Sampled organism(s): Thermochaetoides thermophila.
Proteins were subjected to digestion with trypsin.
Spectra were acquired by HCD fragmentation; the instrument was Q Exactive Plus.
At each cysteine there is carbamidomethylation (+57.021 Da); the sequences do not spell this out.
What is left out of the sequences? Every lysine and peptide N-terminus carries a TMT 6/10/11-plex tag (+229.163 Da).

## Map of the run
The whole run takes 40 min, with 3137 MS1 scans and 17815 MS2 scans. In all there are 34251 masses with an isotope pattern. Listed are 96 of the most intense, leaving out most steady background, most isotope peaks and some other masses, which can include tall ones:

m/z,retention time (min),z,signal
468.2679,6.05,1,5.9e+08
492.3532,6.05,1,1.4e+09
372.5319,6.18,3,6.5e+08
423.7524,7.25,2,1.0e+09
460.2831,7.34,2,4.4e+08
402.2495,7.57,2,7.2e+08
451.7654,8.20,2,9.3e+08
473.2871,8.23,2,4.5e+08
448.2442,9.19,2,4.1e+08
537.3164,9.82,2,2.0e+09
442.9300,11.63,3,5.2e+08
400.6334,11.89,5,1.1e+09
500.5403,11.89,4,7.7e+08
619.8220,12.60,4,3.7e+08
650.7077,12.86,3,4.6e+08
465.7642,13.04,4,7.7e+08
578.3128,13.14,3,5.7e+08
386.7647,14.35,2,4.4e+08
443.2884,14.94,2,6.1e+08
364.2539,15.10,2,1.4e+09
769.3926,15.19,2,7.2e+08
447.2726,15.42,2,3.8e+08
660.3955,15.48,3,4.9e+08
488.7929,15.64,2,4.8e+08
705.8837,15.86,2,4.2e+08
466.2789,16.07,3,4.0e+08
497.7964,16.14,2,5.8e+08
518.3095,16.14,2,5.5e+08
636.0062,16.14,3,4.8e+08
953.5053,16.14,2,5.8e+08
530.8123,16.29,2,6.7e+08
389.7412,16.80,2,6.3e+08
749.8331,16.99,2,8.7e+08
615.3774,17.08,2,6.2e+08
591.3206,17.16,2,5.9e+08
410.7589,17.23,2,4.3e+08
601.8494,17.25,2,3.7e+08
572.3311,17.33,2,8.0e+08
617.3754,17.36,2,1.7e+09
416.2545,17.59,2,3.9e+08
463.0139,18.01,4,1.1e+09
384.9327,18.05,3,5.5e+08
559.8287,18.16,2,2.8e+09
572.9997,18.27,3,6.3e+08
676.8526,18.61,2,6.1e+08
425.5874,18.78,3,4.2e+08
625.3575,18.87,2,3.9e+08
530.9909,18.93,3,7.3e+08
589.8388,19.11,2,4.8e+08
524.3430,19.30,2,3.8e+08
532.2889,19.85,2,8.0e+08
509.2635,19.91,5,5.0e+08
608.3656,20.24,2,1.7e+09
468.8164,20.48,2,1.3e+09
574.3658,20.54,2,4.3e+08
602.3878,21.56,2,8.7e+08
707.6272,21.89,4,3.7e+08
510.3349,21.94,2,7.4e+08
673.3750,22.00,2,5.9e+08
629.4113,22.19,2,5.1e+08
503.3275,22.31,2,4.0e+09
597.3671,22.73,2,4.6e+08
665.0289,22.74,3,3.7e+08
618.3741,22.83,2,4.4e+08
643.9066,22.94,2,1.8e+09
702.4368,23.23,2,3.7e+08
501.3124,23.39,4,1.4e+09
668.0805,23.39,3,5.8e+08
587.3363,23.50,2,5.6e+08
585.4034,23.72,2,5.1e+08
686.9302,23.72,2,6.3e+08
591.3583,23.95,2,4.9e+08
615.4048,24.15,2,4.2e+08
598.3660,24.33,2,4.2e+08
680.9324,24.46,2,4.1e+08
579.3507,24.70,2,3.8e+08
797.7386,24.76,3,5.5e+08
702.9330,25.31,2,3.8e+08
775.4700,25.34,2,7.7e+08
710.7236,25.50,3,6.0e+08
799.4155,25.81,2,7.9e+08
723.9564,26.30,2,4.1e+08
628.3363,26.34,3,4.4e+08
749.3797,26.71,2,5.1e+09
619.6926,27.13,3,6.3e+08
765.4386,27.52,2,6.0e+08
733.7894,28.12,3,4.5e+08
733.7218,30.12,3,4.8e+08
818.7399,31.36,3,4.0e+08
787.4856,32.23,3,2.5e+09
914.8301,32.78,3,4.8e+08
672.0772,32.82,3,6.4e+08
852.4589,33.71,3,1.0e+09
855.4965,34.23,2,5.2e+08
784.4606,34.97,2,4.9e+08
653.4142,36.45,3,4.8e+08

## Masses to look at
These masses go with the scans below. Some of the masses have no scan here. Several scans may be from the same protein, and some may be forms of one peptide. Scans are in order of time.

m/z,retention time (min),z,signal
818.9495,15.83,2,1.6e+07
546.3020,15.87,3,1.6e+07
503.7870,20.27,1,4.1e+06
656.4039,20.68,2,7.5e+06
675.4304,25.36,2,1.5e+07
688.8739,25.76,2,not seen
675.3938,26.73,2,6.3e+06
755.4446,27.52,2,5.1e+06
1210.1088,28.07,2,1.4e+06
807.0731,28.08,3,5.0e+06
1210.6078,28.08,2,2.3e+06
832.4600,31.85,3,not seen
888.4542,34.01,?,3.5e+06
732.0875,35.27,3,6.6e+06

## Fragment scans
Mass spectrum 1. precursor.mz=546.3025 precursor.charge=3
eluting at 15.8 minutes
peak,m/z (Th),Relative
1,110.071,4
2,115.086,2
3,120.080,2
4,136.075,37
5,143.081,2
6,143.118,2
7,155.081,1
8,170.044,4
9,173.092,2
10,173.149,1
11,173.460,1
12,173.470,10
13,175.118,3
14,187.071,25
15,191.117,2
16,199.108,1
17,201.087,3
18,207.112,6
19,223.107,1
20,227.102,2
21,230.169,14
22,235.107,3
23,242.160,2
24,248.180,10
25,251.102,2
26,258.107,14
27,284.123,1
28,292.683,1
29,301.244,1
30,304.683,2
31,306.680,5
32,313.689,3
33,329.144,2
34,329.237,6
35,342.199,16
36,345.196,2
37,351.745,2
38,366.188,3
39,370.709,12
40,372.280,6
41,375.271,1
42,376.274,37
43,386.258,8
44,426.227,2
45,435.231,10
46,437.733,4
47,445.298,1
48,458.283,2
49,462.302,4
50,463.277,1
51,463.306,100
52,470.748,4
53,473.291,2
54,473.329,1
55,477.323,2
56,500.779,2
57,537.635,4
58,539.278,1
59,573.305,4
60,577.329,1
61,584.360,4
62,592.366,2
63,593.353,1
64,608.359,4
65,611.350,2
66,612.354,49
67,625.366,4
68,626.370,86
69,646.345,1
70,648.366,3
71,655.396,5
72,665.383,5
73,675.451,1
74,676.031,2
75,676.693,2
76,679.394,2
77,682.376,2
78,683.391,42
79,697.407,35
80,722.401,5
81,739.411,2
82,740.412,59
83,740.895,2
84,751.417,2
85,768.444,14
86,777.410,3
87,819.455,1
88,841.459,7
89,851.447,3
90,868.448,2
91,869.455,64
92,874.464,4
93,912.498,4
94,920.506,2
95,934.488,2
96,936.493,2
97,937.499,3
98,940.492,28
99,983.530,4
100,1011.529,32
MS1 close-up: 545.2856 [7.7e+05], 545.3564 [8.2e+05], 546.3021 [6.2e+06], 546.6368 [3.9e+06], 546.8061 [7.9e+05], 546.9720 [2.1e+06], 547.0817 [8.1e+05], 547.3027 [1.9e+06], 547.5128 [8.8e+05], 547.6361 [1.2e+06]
Peak annotations:
* 376.274 = y1
* 463.306 = y2
* 626.370 = y3
* 313.689 = y3 2+
* 697.407 = y4
* 768.444 = y5
* 329.237 = b1
* 386.258 = b2
* 612.354 = b4
* 683.391 = b5
* 740.412 = b6
* 869.455 = b7
* 940.492 = b8
* 1011.529 = b9
* 445.298 = y2-H2O
* 608.359 = y3-H2O
* 304.683 = y3-H2O 2+
* 679.394 = y4-H2O
* 751.417 = y5-NH3
* 936.493 = y7-H2O
* 665.383 = b5-H2O
* 722.401 = b6-H2O
* 851.447 = b7-H2O
* 301.244 = a1
* 584.360 = a4
* 655.396 = a5
* 841.459 = a7
* 912.498 = a8
* 983.530 = a9
* 115.086 = internal-AA-CO
* 143.081 = internal-AA
* 155.081 = internal-GP
* 173.092 = internal-EA-CO
* 187.071 = internal-GE
* 199.108 = internal-PE-CO
* 201.087 = internal-EA
* 207.112 = internal-AY-CO
* 223.107 = internal-YS-CO
* 227.102 = internal-PE
* 235.107 = internal-AY
* 251.102 = internal-YS
* 258.107 = internal-EAG
* 284.123 = internal-GPE
* 329.144 = internal-AGEA
* 136.075 = imm(Y)
* 230.169 = tag ion
* 937.499 = y7-H2O iso1
Interpretation: VGPEAGEAAYSK (confidence 99%)
Source protein: Alpha-aminoadipate reductase (CTHT_0055440, G0SC05, Chaetomium thermophilum)

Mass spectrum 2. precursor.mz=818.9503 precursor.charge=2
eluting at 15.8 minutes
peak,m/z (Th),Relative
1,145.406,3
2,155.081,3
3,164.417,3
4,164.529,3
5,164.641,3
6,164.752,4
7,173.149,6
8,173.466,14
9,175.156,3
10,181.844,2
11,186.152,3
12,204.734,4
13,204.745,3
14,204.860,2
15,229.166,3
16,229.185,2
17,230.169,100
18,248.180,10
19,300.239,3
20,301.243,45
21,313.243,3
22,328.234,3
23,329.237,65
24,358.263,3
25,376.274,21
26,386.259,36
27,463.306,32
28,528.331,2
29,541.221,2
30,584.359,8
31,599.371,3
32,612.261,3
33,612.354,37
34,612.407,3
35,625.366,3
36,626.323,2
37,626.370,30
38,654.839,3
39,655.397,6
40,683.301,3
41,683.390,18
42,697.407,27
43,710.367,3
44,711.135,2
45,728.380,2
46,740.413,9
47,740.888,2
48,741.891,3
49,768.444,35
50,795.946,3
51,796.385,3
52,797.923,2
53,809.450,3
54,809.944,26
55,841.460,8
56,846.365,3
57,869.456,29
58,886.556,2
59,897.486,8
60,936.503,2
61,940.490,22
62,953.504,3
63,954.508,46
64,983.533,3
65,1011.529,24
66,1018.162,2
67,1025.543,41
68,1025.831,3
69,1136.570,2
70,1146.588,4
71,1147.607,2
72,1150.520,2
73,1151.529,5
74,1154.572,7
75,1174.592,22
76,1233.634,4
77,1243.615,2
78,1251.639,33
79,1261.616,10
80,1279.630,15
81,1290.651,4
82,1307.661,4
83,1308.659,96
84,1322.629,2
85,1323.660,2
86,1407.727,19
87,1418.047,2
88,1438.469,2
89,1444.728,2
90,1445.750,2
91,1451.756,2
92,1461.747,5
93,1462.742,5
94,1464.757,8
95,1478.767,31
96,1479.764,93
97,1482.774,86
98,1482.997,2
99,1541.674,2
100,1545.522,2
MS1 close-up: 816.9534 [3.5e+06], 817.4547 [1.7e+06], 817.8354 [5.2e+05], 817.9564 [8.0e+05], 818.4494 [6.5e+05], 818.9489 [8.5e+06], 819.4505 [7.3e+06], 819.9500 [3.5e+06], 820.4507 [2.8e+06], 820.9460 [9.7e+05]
Same neutral mass as scan 1, at another charge and at about the same time. The peaks in common include that scan's b7, b8, b9, y1, y2, y3, y4 and y5.
Peak annotations:
* 376.274 = y1
* 463.306 = y2
* 626.370 = y3
* 697.407 = y4
* 768.444 = y5
* 897.486 = y6
* 954.508 = y7
* 1025.543 = y8
* 1251.639 = y10
* 626.323 = y10 2+
* 1308.659 = y11
* 654.839 = y11 2+
* 329.237 = b1
* 386.259 = b2
* 612.354 = b4
* 683.390 = b5
* 740.413 = b6
* 869.456 = b7
* 940.490 = b8
* 1011.529 = b9
* 1174.592 = b10
* 1261.616 = b11
* 936.503 = y7-H2O
* 1136.570 = y9-H2O
* 1233.634 = y10-H2O
* 1290.651 = y11-H2O
* 1243.615 = b11-H2O
* 301.243 = a1
* 358.263 = a2
* 584.359 = a4
* 655.397 = a5
* 841.460 = a7
* 983.533 = a9
* 1146.588 = a10
* 809.944 = p-H2O 2+
* 155.081 = internal-GP
* 230.169 = tag ion
Interpretation: VGPEAGEAAYSK (confidence 99%)
Source protein: Alpha-aminoadipate reductase (CTHT_0055440, G0SC05, Chaetomium thermophilum)

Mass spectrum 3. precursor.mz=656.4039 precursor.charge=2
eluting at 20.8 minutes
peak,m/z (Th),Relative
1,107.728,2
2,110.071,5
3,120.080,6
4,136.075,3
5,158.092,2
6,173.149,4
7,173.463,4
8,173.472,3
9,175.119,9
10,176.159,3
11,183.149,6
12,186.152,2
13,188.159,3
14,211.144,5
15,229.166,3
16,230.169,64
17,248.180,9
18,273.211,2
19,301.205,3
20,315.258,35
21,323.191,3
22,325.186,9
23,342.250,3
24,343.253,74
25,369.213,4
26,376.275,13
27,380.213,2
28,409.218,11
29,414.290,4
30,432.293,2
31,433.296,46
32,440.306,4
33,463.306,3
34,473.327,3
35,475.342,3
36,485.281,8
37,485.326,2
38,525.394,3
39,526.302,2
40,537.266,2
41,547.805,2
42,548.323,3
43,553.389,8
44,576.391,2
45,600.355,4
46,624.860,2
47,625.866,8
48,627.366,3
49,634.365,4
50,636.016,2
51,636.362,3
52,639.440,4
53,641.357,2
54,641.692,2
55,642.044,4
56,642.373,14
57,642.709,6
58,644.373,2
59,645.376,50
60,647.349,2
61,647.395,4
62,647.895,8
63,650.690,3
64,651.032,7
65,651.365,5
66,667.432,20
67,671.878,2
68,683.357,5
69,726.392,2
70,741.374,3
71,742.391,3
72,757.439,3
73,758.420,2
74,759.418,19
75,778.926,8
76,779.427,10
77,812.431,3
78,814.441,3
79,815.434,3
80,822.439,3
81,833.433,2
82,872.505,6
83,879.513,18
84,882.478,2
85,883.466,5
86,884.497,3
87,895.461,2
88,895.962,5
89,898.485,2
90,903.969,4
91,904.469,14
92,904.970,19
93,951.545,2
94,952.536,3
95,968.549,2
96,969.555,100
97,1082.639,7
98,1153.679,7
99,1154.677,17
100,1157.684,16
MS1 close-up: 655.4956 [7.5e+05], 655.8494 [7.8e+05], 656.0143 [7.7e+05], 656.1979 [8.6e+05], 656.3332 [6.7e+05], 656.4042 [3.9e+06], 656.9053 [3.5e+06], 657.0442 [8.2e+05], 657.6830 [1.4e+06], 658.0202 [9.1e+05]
Peak annotations:
* 376.275 = y1
* 433.296 = y2
* 548.323 = y3
* 645.376 = y4
* 323.191 = y4 2+
* 759.418 = y5
* 380.213 = y5 2+
* 872.505 = y6
* 969.555 = y7
* 485.281 = y7 2+
* 343.253 = b1
* 440.306 = b2
* 553.389 = b3
* 667.432 = b4
* 879.513 = b6
* 627.366 = y4-H2O
* 742.391 = y5-NH3
* 952.536 = y7-NH3
* 315.258 = a1
* 525.394 = a3
* 639.440 = a4
* 647.395 = p-H2O 2+
* 647.895 = p-NH3 2+
* 183.149 = internal-PL-CO
* 211.144 = internal-PL
* 325.186 = internal-PLN
* 537.266 = internal-PLNPN[Deamidated]
* 230.169 = tag ion
Interpretation: LPLNPN[Deamidated]GK (confidence 99%)
Source protein: Alpha-aminoadipate reductase (CTHT_0055440, G0SC05, Chaetomium thermophilum)

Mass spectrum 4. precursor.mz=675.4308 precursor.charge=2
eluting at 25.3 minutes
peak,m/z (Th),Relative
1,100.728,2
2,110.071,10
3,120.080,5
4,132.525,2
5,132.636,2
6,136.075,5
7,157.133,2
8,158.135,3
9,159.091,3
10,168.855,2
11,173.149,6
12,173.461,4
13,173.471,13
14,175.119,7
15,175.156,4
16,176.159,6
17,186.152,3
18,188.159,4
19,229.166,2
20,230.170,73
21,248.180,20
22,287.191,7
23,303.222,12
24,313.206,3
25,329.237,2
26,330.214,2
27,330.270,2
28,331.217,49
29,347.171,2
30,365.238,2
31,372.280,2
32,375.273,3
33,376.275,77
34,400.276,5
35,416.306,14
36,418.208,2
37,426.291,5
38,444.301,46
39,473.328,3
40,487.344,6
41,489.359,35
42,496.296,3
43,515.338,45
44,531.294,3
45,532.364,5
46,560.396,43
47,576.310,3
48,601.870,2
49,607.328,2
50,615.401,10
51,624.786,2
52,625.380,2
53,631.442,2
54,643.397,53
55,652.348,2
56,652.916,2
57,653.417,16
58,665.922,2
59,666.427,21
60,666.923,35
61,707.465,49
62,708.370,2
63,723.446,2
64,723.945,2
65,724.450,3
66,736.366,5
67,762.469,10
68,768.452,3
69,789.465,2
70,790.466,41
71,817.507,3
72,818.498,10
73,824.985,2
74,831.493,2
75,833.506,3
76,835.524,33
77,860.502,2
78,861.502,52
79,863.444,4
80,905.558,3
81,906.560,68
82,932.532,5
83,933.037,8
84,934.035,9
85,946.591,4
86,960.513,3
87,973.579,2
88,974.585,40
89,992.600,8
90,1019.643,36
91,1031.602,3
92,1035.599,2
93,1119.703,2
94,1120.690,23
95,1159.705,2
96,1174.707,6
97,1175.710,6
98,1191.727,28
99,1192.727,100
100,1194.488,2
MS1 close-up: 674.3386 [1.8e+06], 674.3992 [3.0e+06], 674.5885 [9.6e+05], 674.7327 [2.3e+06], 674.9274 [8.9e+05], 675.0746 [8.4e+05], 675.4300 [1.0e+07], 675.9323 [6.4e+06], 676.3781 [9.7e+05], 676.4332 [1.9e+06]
Peak annotations:
* 376.275 = y1
* 489.359 = y2
* 560.396 = y3
* 707.465 = y4
* 835.524 = y5
* 906.560 = y6
* 1019.643 = y7
* 331.217 = b1
* 444.301 = b2
* 515.338 = b3
* 643.397 = b4
* 790.466 = b5
* 861.502 = b6
* 974.585 = b7
* 818.498 = y5-NH3
* 426.291 = b2-H2O
* 625.380 = b4-H2O
* 303.222 = a1
* 416.306 = a2
* 487.344 = a3
* 615.401 = a4
* 762.469 = a5
* 833.506 = a6
* 946.591 = a7
* 666.427 = p-H2O 2+
* 666.923 = p-NH3 2+
* 347.171 = internal-AQF
* 418.208 = internal-AQFA
* 120.080 = imm(F)
* 230.170 = tag ion
Interpretation: TIAQFAIK (confidence 99%)
Source protein: DMAP1-binding domain-containing protein (CTHT_0022200, G0S415, Chaetomium thermophilum)

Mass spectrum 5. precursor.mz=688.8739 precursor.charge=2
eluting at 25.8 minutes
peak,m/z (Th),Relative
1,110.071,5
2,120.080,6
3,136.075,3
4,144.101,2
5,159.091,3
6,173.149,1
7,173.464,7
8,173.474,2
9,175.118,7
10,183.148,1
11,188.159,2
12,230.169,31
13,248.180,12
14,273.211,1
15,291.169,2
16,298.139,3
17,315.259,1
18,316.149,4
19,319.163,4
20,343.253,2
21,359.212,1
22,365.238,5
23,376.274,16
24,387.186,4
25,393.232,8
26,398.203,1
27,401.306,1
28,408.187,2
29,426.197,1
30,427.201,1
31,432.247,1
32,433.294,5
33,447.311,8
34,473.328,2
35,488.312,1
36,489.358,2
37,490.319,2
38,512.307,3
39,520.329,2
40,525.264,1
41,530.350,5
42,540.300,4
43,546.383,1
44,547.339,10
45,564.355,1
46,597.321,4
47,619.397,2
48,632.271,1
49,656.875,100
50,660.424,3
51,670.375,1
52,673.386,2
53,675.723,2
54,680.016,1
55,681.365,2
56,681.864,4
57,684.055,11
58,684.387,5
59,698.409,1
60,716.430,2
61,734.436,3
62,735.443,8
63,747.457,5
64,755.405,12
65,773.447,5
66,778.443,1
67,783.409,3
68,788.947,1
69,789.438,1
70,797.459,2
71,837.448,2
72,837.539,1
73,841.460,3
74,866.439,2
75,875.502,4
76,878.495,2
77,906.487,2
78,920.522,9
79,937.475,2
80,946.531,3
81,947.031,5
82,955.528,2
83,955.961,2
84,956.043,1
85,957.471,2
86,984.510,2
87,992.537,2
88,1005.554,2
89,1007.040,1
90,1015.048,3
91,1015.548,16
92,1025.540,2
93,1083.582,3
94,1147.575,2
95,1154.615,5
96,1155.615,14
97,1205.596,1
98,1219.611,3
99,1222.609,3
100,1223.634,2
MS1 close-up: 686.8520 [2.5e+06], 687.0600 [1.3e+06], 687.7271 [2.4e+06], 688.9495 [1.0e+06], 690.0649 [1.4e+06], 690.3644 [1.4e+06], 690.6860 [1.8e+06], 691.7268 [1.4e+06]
Peak annotations:
* 376.274 = y1
* 447.311 = y2
* 837.448 = y5
* 984.510 = y6
* 393.232 = b1
* 540.300 = b2
* 597.321 = b3
* 530.350 = y3-CH4SO
* 716.430 = y4-CH4SO
* 773.447 = y5-CH4SO
* 920.522 = y6-CH4SO
* 866.439 = b5-CH4SO
* 937.475 = b6-CH4SO
* 365.238 = a1
* 512.307 = a2
* 656.875 = p-CH4SO 2+
* 120.080 = imm(F)
* 136.075 = imm(Y)
* 159.091 = imm(W)
* 230.169 = tag ion
Interpretation: YFGWM[Oxidation]AK (confidence 90%)
Source protein: Alpha-aminoadipate reductase (CTHT_0055440, G0SC05, Chaetomium thermophilum)

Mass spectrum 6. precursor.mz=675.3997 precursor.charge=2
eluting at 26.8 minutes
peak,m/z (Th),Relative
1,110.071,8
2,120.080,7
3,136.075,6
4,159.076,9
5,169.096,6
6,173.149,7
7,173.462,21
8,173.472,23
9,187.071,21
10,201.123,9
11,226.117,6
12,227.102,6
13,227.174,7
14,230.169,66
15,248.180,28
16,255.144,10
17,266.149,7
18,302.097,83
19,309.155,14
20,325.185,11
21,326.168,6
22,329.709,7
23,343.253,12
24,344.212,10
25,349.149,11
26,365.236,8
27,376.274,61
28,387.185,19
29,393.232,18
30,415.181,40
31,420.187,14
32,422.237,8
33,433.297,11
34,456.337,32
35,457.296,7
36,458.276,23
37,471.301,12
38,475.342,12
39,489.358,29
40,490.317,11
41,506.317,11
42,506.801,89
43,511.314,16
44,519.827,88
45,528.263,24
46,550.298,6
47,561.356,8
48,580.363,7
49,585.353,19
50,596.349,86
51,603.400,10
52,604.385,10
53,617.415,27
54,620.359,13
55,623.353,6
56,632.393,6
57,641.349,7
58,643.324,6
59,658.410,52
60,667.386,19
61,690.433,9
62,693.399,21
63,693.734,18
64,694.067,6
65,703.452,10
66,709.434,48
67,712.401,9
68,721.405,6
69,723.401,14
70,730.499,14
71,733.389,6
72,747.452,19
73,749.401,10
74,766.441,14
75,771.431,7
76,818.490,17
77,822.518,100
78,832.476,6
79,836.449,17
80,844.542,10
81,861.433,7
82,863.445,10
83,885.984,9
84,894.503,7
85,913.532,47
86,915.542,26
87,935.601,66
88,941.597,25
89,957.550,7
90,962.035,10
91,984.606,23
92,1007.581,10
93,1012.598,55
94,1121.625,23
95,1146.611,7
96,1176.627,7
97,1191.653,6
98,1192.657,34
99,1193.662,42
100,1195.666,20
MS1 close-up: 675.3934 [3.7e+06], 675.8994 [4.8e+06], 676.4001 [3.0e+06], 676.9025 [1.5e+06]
Peak annotations: nothing assigned
Interpretation: no confident match

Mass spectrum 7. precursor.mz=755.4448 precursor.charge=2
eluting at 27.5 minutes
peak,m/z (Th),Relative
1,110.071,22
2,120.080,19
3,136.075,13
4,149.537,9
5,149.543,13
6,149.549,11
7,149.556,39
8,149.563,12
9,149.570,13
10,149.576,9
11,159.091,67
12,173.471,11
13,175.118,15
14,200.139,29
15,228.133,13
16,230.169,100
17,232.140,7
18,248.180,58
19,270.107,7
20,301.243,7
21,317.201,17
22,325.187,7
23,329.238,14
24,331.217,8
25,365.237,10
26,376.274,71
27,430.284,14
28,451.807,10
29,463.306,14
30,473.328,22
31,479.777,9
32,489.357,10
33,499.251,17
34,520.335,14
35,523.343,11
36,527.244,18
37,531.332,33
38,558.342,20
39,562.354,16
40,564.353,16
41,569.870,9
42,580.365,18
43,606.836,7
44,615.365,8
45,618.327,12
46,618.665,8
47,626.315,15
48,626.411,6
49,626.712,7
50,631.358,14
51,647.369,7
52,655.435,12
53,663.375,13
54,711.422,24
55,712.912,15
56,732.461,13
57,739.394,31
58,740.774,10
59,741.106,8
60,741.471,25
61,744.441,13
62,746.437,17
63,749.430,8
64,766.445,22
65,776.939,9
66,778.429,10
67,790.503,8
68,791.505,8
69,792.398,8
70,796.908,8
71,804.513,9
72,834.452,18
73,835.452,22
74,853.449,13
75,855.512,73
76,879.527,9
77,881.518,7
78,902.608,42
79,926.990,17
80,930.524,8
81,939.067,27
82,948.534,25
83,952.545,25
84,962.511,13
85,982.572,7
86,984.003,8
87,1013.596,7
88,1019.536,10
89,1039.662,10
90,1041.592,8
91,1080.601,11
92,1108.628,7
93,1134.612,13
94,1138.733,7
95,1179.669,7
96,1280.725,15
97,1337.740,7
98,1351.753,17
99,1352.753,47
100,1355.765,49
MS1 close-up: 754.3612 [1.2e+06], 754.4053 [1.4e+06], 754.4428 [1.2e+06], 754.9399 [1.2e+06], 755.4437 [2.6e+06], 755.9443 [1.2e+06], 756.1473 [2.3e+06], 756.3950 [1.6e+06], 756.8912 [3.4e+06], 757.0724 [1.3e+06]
Peak annotations:
* 376.274 = y1
* 562.354 = y2
* 732.461 = y4
* 952.545 = y6
* 1080.601 = y7
* 317.201 = b1
* 430.284 = b2
* 558.342 = b3
* 615.365 = b4
* 778.429 = b5
* 835.452 = b6
* 948.534 = b7
* 1134.612 = b8
* 930.524 = b7-H2O
* 746.437 = p-H2O 2+
* 136.075 = imm(Y)
* 159.091 = imm(W)
* 230.169 = tag ion
Interpretation: SLQGYGLWK (confidence 99%)
Source protein: Alpha-aminoadipate reductase (CTHT_0055440, G0SC05, Chaetomium thermophilum)

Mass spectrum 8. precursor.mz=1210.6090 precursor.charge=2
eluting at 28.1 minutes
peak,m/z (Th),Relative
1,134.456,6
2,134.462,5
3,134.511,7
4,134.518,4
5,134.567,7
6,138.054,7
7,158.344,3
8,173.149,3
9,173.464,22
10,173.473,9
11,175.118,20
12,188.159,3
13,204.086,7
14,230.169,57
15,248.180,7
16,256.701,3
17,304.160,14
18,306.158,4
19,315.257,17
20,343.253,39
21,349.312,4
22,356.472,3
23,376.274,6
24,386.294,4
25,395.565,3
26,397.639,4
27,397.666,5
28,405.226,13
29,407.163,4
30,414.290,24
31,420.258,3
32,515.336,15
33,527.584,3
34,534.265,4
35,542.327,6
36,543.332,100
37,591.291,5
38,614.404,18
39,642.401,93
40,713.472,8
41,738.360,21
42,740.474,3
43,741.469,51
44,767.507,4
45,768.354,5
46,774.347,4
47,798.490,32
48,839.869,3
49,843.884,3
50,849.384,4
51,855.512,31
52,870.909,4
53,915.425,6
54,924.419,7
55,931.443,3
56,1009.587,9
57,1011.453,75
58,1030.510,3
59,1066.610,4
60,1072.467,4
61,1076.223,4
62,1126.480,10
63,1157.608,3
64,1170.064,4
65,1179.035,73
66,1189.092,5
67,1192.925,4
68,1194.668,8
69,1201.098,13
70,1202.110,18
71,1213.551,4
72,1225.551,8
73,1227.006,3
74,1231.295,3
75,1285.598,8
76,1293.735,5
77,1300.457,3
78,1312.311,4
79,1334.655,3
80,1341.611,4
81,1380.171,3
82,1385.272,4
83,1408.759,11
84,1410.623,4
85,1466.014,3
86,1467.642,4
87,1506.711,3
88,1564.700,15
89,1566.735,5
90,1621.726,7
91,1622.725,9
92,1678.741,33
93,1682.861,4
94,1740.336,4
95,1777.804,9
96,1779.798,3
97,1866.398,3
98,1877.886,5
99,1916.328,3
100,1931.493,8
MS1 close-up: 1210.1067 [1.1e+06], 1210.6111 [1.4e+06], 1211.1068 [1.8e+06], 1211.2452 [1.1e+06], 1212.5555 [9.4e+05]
Peak annotations:
* 175.118 = y1
* 306.158 = y2
* 405.226 = y3
* 534.265 = y4
* 591.291 = y5
* 738.360 = y6
* 924.419 = y8
* 1011.453 = y9
* 1126.480 = y10
* 1225.551 = y11
* 1410.623 = y13
* 1467.642 = y14
* 1564.700 = y15
* 1621.726 = y16
* 1678.741 = y17
* 839.869 = y17 2+
* 1777.804 = y18
* 343.253 = b1
* 414.290 = b2
* 543.332 = b3
* 642.401 = b4
* 741.469 = b5
* 798.490 = b6
* 855.512 = b7
* 1009.587 = b9
* 1066.610 = b10
* 1194.668 = b11
* 1293.735 = b12
* 1408.759 = b13
* 849.384 = y7-H2O
* 774.347 = y15-NH3 2+
* 315.257 = a1
* 386.294 = a2
* 515.336 = a3
* 614.404 = a4
* 713.472 = a5
* 1201.098 = p-H2O 2+
* 230.169 = tag ion
* 1622.725 = y16 iso1
Interpretation: LAEVVGGPGGQVDSGEFGEVMR at M+1 (confidence 99%)
Source protein: DNA replication licensing factor MCM4 (CTHT_0057150, G0SCG6, Chaetomium thermophilum)

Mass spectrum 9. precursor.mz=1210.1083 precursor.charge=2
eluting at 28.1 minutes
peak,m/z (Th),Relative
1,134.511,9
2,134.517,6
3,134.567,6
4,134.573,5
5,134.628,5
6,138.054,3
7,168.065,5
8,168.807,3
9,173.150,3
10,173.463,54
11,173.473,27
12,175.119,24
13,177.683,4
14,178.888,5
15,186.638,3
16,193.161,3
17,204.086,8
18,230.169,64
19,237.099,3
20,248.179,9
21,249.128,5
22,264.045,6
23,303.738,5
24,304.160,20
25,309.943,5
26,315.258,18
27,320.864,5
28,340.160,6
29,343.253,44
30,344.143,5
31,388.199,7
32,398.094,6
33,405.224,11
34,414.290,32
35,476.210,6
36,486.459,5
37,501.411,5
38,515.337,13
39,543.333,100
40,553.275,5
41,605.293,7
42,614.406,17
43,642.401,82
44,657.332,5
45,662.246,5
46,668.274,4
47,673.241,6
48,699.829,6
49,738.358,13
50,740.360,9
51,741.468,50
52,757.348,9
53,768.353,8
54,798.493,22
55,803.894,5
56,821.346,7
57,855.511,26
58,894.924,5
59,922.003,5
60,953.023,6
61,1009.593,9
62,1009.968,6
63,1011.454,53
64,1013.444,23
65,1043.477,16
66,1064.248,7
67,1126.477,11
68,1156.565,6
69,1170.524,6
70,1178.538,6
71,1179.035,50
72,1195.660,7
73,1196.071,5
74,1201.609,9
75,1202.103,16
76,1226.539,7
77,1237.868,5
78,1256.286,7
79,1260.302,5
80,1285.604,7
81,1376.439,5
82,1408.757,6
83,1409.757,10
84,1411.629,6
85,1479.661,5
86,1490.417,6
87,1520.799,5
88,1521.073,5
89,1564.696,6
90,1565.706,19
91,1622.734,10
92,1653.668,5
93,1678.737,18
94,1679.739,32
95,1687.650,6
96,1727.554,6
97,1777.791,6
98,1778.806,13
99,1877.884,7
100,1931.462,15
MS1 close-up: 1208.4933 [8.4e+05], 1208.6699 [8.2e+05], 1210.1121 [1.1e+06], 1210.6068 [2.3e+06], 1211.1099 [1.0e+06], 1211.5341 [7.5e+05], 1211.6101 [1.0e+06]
Peak annotations:
* 175.119 = y1
* 405.224 = y3
* 738.358 = y6
* 1011.454 = y9
* 1126.477 = y10
* 1564.696 = y15
* 1678.737 = y17
* 343.253 = b1
* 414.290 = b2
* 543.333 = b3
* 642.401 = b4
* 741.468 = b5
* 798.493 = b6
* 855.511 = b7
* 1009.593 = b9
* 1408.757 = b13
* 388.199 = y3-NH3
* 315.258 = a1
* 515.337 = a3
* 614.406 = a4
* 340.160 = internal-PGGQ
* 230.169 = tag ion
* 1679.739 = y17 iso1
Interpretation: LAEVVGGPGGQVDSGEFGEVMR (confidence 99%)
Source protein: DNA replication licensing factor MCM4 (CTHT_0057150, G0SCG6, Chaetomium thermophilum)

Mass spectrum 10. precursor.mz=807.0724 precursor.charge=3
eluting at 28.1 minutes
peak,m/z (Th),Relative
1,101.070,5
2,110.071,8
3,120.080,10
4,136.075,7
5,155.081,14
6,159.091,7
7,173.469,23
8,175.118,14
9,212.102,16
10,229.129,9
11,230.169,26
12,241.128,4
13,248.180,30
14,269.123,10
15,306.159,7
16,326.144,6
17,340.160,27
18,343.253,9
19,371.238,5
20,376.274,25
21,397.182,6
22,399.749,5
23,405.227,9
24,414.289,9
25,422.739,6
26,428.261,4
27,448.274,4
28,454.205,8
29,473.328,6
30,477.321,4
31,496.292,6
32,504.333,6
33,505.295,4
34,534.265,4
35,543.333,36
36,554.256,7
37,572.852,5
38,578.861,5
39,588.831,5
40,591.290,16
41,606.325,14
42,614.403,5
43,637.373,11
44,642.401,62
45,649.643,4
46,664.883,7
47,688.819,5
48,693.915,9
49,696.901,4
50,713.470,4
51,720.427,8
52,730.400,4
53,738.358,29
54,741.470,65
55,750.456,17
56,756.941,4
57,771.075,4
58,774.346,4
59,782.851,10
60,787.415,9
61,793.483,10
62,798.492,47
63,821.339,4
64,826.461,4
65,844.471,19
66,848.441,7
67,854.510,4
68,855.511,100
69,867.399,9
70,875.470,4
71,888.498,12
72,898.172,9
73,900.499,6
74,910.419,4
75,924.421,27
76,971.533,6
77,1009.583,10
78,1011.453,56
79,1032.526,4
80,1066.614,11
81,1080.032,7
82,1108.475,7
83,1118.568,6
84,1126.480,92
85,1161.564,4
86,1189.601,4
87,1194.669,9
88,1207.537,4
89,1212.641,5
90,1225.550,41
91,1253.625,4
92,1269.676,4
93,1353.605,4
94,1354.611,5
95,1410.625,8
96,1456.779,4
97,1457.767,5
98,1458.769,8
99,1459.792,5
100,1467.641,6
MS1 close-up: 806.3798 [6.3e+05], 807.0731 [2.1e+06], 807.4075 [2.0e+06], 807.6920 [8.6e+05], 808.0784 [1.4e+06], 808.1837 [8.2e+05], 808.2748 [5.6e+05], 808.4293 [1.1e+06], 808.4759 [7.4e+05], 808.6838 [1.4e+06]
Same neutral mass as scan 9, in a different charge state and at about the same time. The peaks in common include that scan's b6, b7, b9, y1, y3, y6, y9 and y10.
Peak annotations:
* 175.118 = y1
* 306.159 = y2
* 405.227 = y3
* 534.265 = y4
* 591.290 = y5
* 738.358 = y6
* 867.399 = y7
* 924.421 = y8
* 1011.453 = y9
* 1126.480 = y10
* 1225.550 = y11
* 1353.605 = y12
* 1410.625 = y13
* 1467.641 = y14
* 782.851 = y15 2+
* 343.253 = b1
* 414.289 = b2
* 543.333 = b3
* 642.401 = b4
* 741.470 = b5
* 798.492 = b6
* 855.511 = b7
* 1009.583 = b9
* 1066.614 = b10
* 1194.669 = b11
* 454.205 = y8-NH3 2+
* 1108.475 = y10-H2O
* 1207.537 = y11-H2O
* 774.346 = y15-NH3 2+
* 614.403 = a4
* 713.470 = a5
* 155.081 = internal-GP
* 212.102 = internal-GGP
* 269.123 = internal-GGPG
* 340.160 = internal-PGGQ
* 554.256 = internal-PGGQVD
* 101.070 = imm(Q)
* 120.080 = imm(F)
* 230.169 = tag ion
* 1354.611 = y12 iso1
Interpretation: LAEVVGGPGGQVDSGEFGEVMR (confidence 99%)
Source protein: DNA replication licensing factor MCM4 (CTHT_0057150, G0SCG6, Chaetomium thermophilum)

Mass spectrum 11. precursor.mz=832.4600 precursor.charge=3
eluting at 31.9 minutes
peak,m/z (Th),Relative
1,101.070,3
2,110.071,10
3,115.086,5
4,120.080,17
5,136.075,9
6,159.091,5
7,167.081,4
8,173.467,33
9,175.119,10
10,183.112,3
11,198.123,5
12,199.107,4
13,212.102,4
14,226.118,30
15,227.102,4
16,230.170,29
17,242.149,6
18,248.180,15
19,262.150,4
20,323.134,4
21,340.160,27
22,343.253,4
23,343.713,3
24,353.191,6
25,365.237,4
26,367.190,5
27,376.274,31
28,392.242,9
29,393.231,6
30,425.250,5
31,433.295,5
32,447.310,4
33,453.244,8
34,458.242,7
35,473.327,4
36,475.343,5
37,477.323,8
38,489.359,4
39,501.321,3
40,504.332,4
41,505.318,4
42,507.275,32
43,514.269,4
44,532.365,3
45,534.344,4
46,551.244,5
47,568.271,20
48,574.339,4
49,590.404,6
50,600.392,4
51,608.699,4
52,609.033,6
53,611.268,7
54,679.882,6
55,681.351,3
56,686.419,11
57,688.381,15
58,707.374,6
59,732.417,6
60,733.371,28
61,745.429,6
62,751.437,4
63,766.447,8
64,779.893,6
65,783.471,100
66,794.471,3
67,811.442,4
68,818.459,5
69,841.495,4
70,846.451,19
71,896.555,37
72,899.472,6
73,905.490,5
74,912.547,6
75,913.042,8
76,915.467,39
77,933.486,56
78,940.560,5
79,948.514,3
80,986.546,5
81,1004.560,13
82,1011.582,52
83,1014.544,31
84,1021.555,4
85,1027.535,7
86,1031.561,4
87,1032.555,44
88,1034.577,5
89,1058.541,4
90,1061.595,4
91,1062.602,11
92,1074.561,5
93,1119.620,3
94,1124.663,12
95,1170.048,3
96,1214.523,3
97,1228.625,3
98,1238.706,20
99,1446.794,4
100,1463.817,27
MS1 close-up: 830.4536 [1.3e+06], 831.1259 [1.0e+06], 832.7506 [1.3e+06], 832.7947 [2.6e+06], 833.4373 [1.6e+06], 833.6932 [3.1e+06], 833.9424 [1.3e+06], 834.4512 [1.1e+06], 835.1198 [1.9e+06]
Peak annotations:
* 175.119 = y1
* 262.150 = y2
* 686.419 = y6
* 343.713 = y6 2+
* 783.471 = y7
* 392.242 = y7 2+
* 896.555 = y8
* 1011.582 = y9
* 1124.663 = y10
* 1238.706 = y11
* 1463.817 = y13
* 732.417 = y13 2+
* 393.231 = b1
* 507.275 = b2
* 733.371 = b4
* 846.451 = b5
* 933.486 = b6
* 1032.555 = b7
* 766.447 = y7-NH3
* 1446.794 = y13-NH3
* 986.546 = y18-NH3 2+
* 915.467 = b6-H2O
* 1014.544 = b7-H2O
* 365.237 = a1
* 818.459 = a5
* 905.490 = a6
* 1004.560 = a7
* 198.123 = internal-PQ-CO
* 199.107 = internal-PT
* 212.102 = internal-NP
* 226.118 = internal-PQ
* 227.102 = internal-PE
* 340.160 = internal-PQN
* 453.244 = internal-PQNI
* 568.271 = internal-PQNID
* 681.351 = internal-PQNIDL
* 101.070 = imm(Q)
* 136.075 = imm(Y)
* 230.170 = tag ion
Interpretation: YNPELSVPQNIDLPPTLLSR (confidence 99%)
Source protein: DNA replication licensing factor MCM4 (CTHT_0057150, G0SCG6, Chaetomium thermophilum)

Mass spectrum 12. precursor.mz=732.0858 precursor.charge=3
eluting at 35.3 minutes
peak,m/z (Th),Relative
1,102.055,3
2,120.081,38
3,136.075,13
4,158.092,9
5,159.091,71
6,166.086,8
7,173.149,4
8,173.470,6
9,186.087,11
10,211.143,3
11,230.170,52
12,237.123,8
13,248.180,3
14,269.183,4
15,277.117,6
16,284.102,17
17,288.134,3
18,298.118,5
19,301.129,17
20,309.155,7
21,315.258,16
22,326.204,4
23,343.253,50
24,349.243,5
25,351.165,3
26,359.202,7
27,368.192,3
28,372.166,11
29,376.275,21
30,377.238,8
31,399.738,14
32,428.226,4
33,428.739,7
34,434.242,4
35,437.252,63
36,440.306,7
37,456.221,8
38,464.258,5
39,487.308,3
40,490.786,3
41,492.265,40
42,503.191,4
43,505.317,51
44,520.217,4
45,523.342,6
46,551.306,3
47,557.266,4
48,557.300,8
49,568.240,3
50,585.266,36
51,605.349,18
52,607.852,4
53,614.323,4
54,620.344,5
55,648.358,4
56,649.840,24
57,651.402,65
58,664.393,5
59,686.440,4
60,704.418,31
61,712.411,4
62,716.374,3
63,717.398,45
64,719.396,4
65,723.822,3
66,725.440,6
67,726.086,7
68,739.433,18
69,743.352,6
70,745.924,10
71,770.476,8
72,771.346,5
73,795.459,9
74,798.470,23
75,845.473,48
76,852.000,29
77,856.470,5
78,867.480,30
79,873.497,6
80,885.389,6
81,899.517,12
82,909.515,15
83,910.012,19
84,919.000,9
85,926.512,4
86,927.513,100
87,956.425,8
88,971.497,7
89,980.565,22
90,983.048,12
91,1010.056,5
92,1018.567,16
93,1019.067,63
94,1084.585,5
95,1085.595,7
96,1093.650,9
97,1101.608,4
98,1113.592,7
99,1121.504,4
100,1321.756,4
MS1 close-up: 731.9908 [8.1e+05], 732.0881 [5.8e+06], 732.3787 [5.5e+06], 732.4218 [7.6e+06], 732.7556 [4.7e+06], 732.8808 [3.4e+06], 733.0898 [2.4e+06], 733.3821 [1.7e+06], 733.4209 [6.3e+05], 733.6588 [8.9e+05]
Peak annotations:
* 376.275 = y1
* 505.317 = y2
* 620.344 = y3
* 717.398 = y4
* 359.202 = y4 2+
* 873.497 = y5
* 437.252 = y5 2+
* 1101.608 = y7
* 551.306 = y7 2+
* 607.852 = y8 2+
* 664.393 = y9 2+
* 745.924 = y10 2+
* 795.459 = y11 2+
* 852.000 = y12 2+
* 909.515 = y13 2+
* 377.238 = b1
* 492.265 = b2
* 605.349 = b3
* 704.418 = b4
* 867.480 = b5
* 980.565 = b6
* 1093.650 = b7
* 1321.756 = b9
* 739.433 = b10 2+
* 845.473 = b12 2+
* 487.308 = y2-H2O
* 856.470 = y5-NH3
* 428.739 = y5-NH3 2+
* 971.497 = y6-NH3
* 1084.585 = y7-NH3
* 349.243 = a1
* 726.086 = p-H2O 3+
* 102.055 = imm(E)
* 120.081 = imm(F)
* 136.075 = imm(Y)
* 230.170 = tag ion
* 910.012 = y13 2+ iso1
Interpretation: FDLVYLILDRPDEK (confidence 99%)
Source protein: DNA replication licensing factor MCM4 (CTHT_0057150, G0SCG6, Chaetomium thermophilum)

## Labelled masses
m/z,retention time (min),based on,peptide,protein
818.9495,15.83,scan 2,VGPEAGEAAYSK,Alpha-aminoadipate reductase (G0SC05)
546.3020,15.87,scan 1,VGPEAGEAAYSK,Alpha-aminoadipate reductase (G0SC05)
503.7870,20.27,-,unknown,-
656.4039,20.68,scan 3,LPLNPN[Deamidated]GK,Alpha-aminoadipate reductase (G0SC05)
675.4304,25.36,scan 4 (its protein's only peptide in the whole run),TIAQFAIK,DMAP1-binding domain-containing protein (G0S415) (rests on one peptide)
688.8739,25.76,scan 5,YFGWM[Oxidation]AK,Alpha-aminoadipate reductase (G0SC05)
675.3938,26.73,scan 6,unknown,-
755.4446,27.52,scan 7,SLQGYGLWK,Alpha-aminoadipate reductase (G0SC05)
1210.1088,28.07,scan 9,LAEVVGGPGGQVDSGEFGEVMR,DNA replication licensing factor MCM4 (G0SCG6)
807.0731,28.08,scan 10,LAEVVGGPGGQVDSGEFGEVMR,DNA replication licensing factor MCM4 (G0SCG6)
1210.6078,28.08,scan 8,LAEVVGGPGGQVDSGEFGEVMR at M+1,DNA replication licensing factor MCM4 (G0SCG6)
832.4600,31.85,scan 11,YNPELSVPQNIDLPPTLLSR,DNA replication licensing factor MCM4 (G0SCG6)
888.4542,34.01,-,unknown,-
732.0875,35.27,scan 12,FDLVYLILDRPDEK,DNA replication licensing factor MCM4 (G0SCG6)

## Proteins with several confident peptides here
- Scans 1, 2, 3, 5 and 7: 4 peptides of Alpha-aminoadipate reductase (CTHT_0055440, G0SC05, Chaetomium thermophilum). These scans cover residues 224-230, 596-603, 715-726 and 802-810 of its 1176 residues.
- Scans 8, 9, 10, 11 and 12: 3 peptides of DNA replication licensing factor MCM4 (CTHT_0057150, G0SCG6, Chaetomium thermophilum). These scans cover residues 761-794 and 971-992 of its 1017 residues.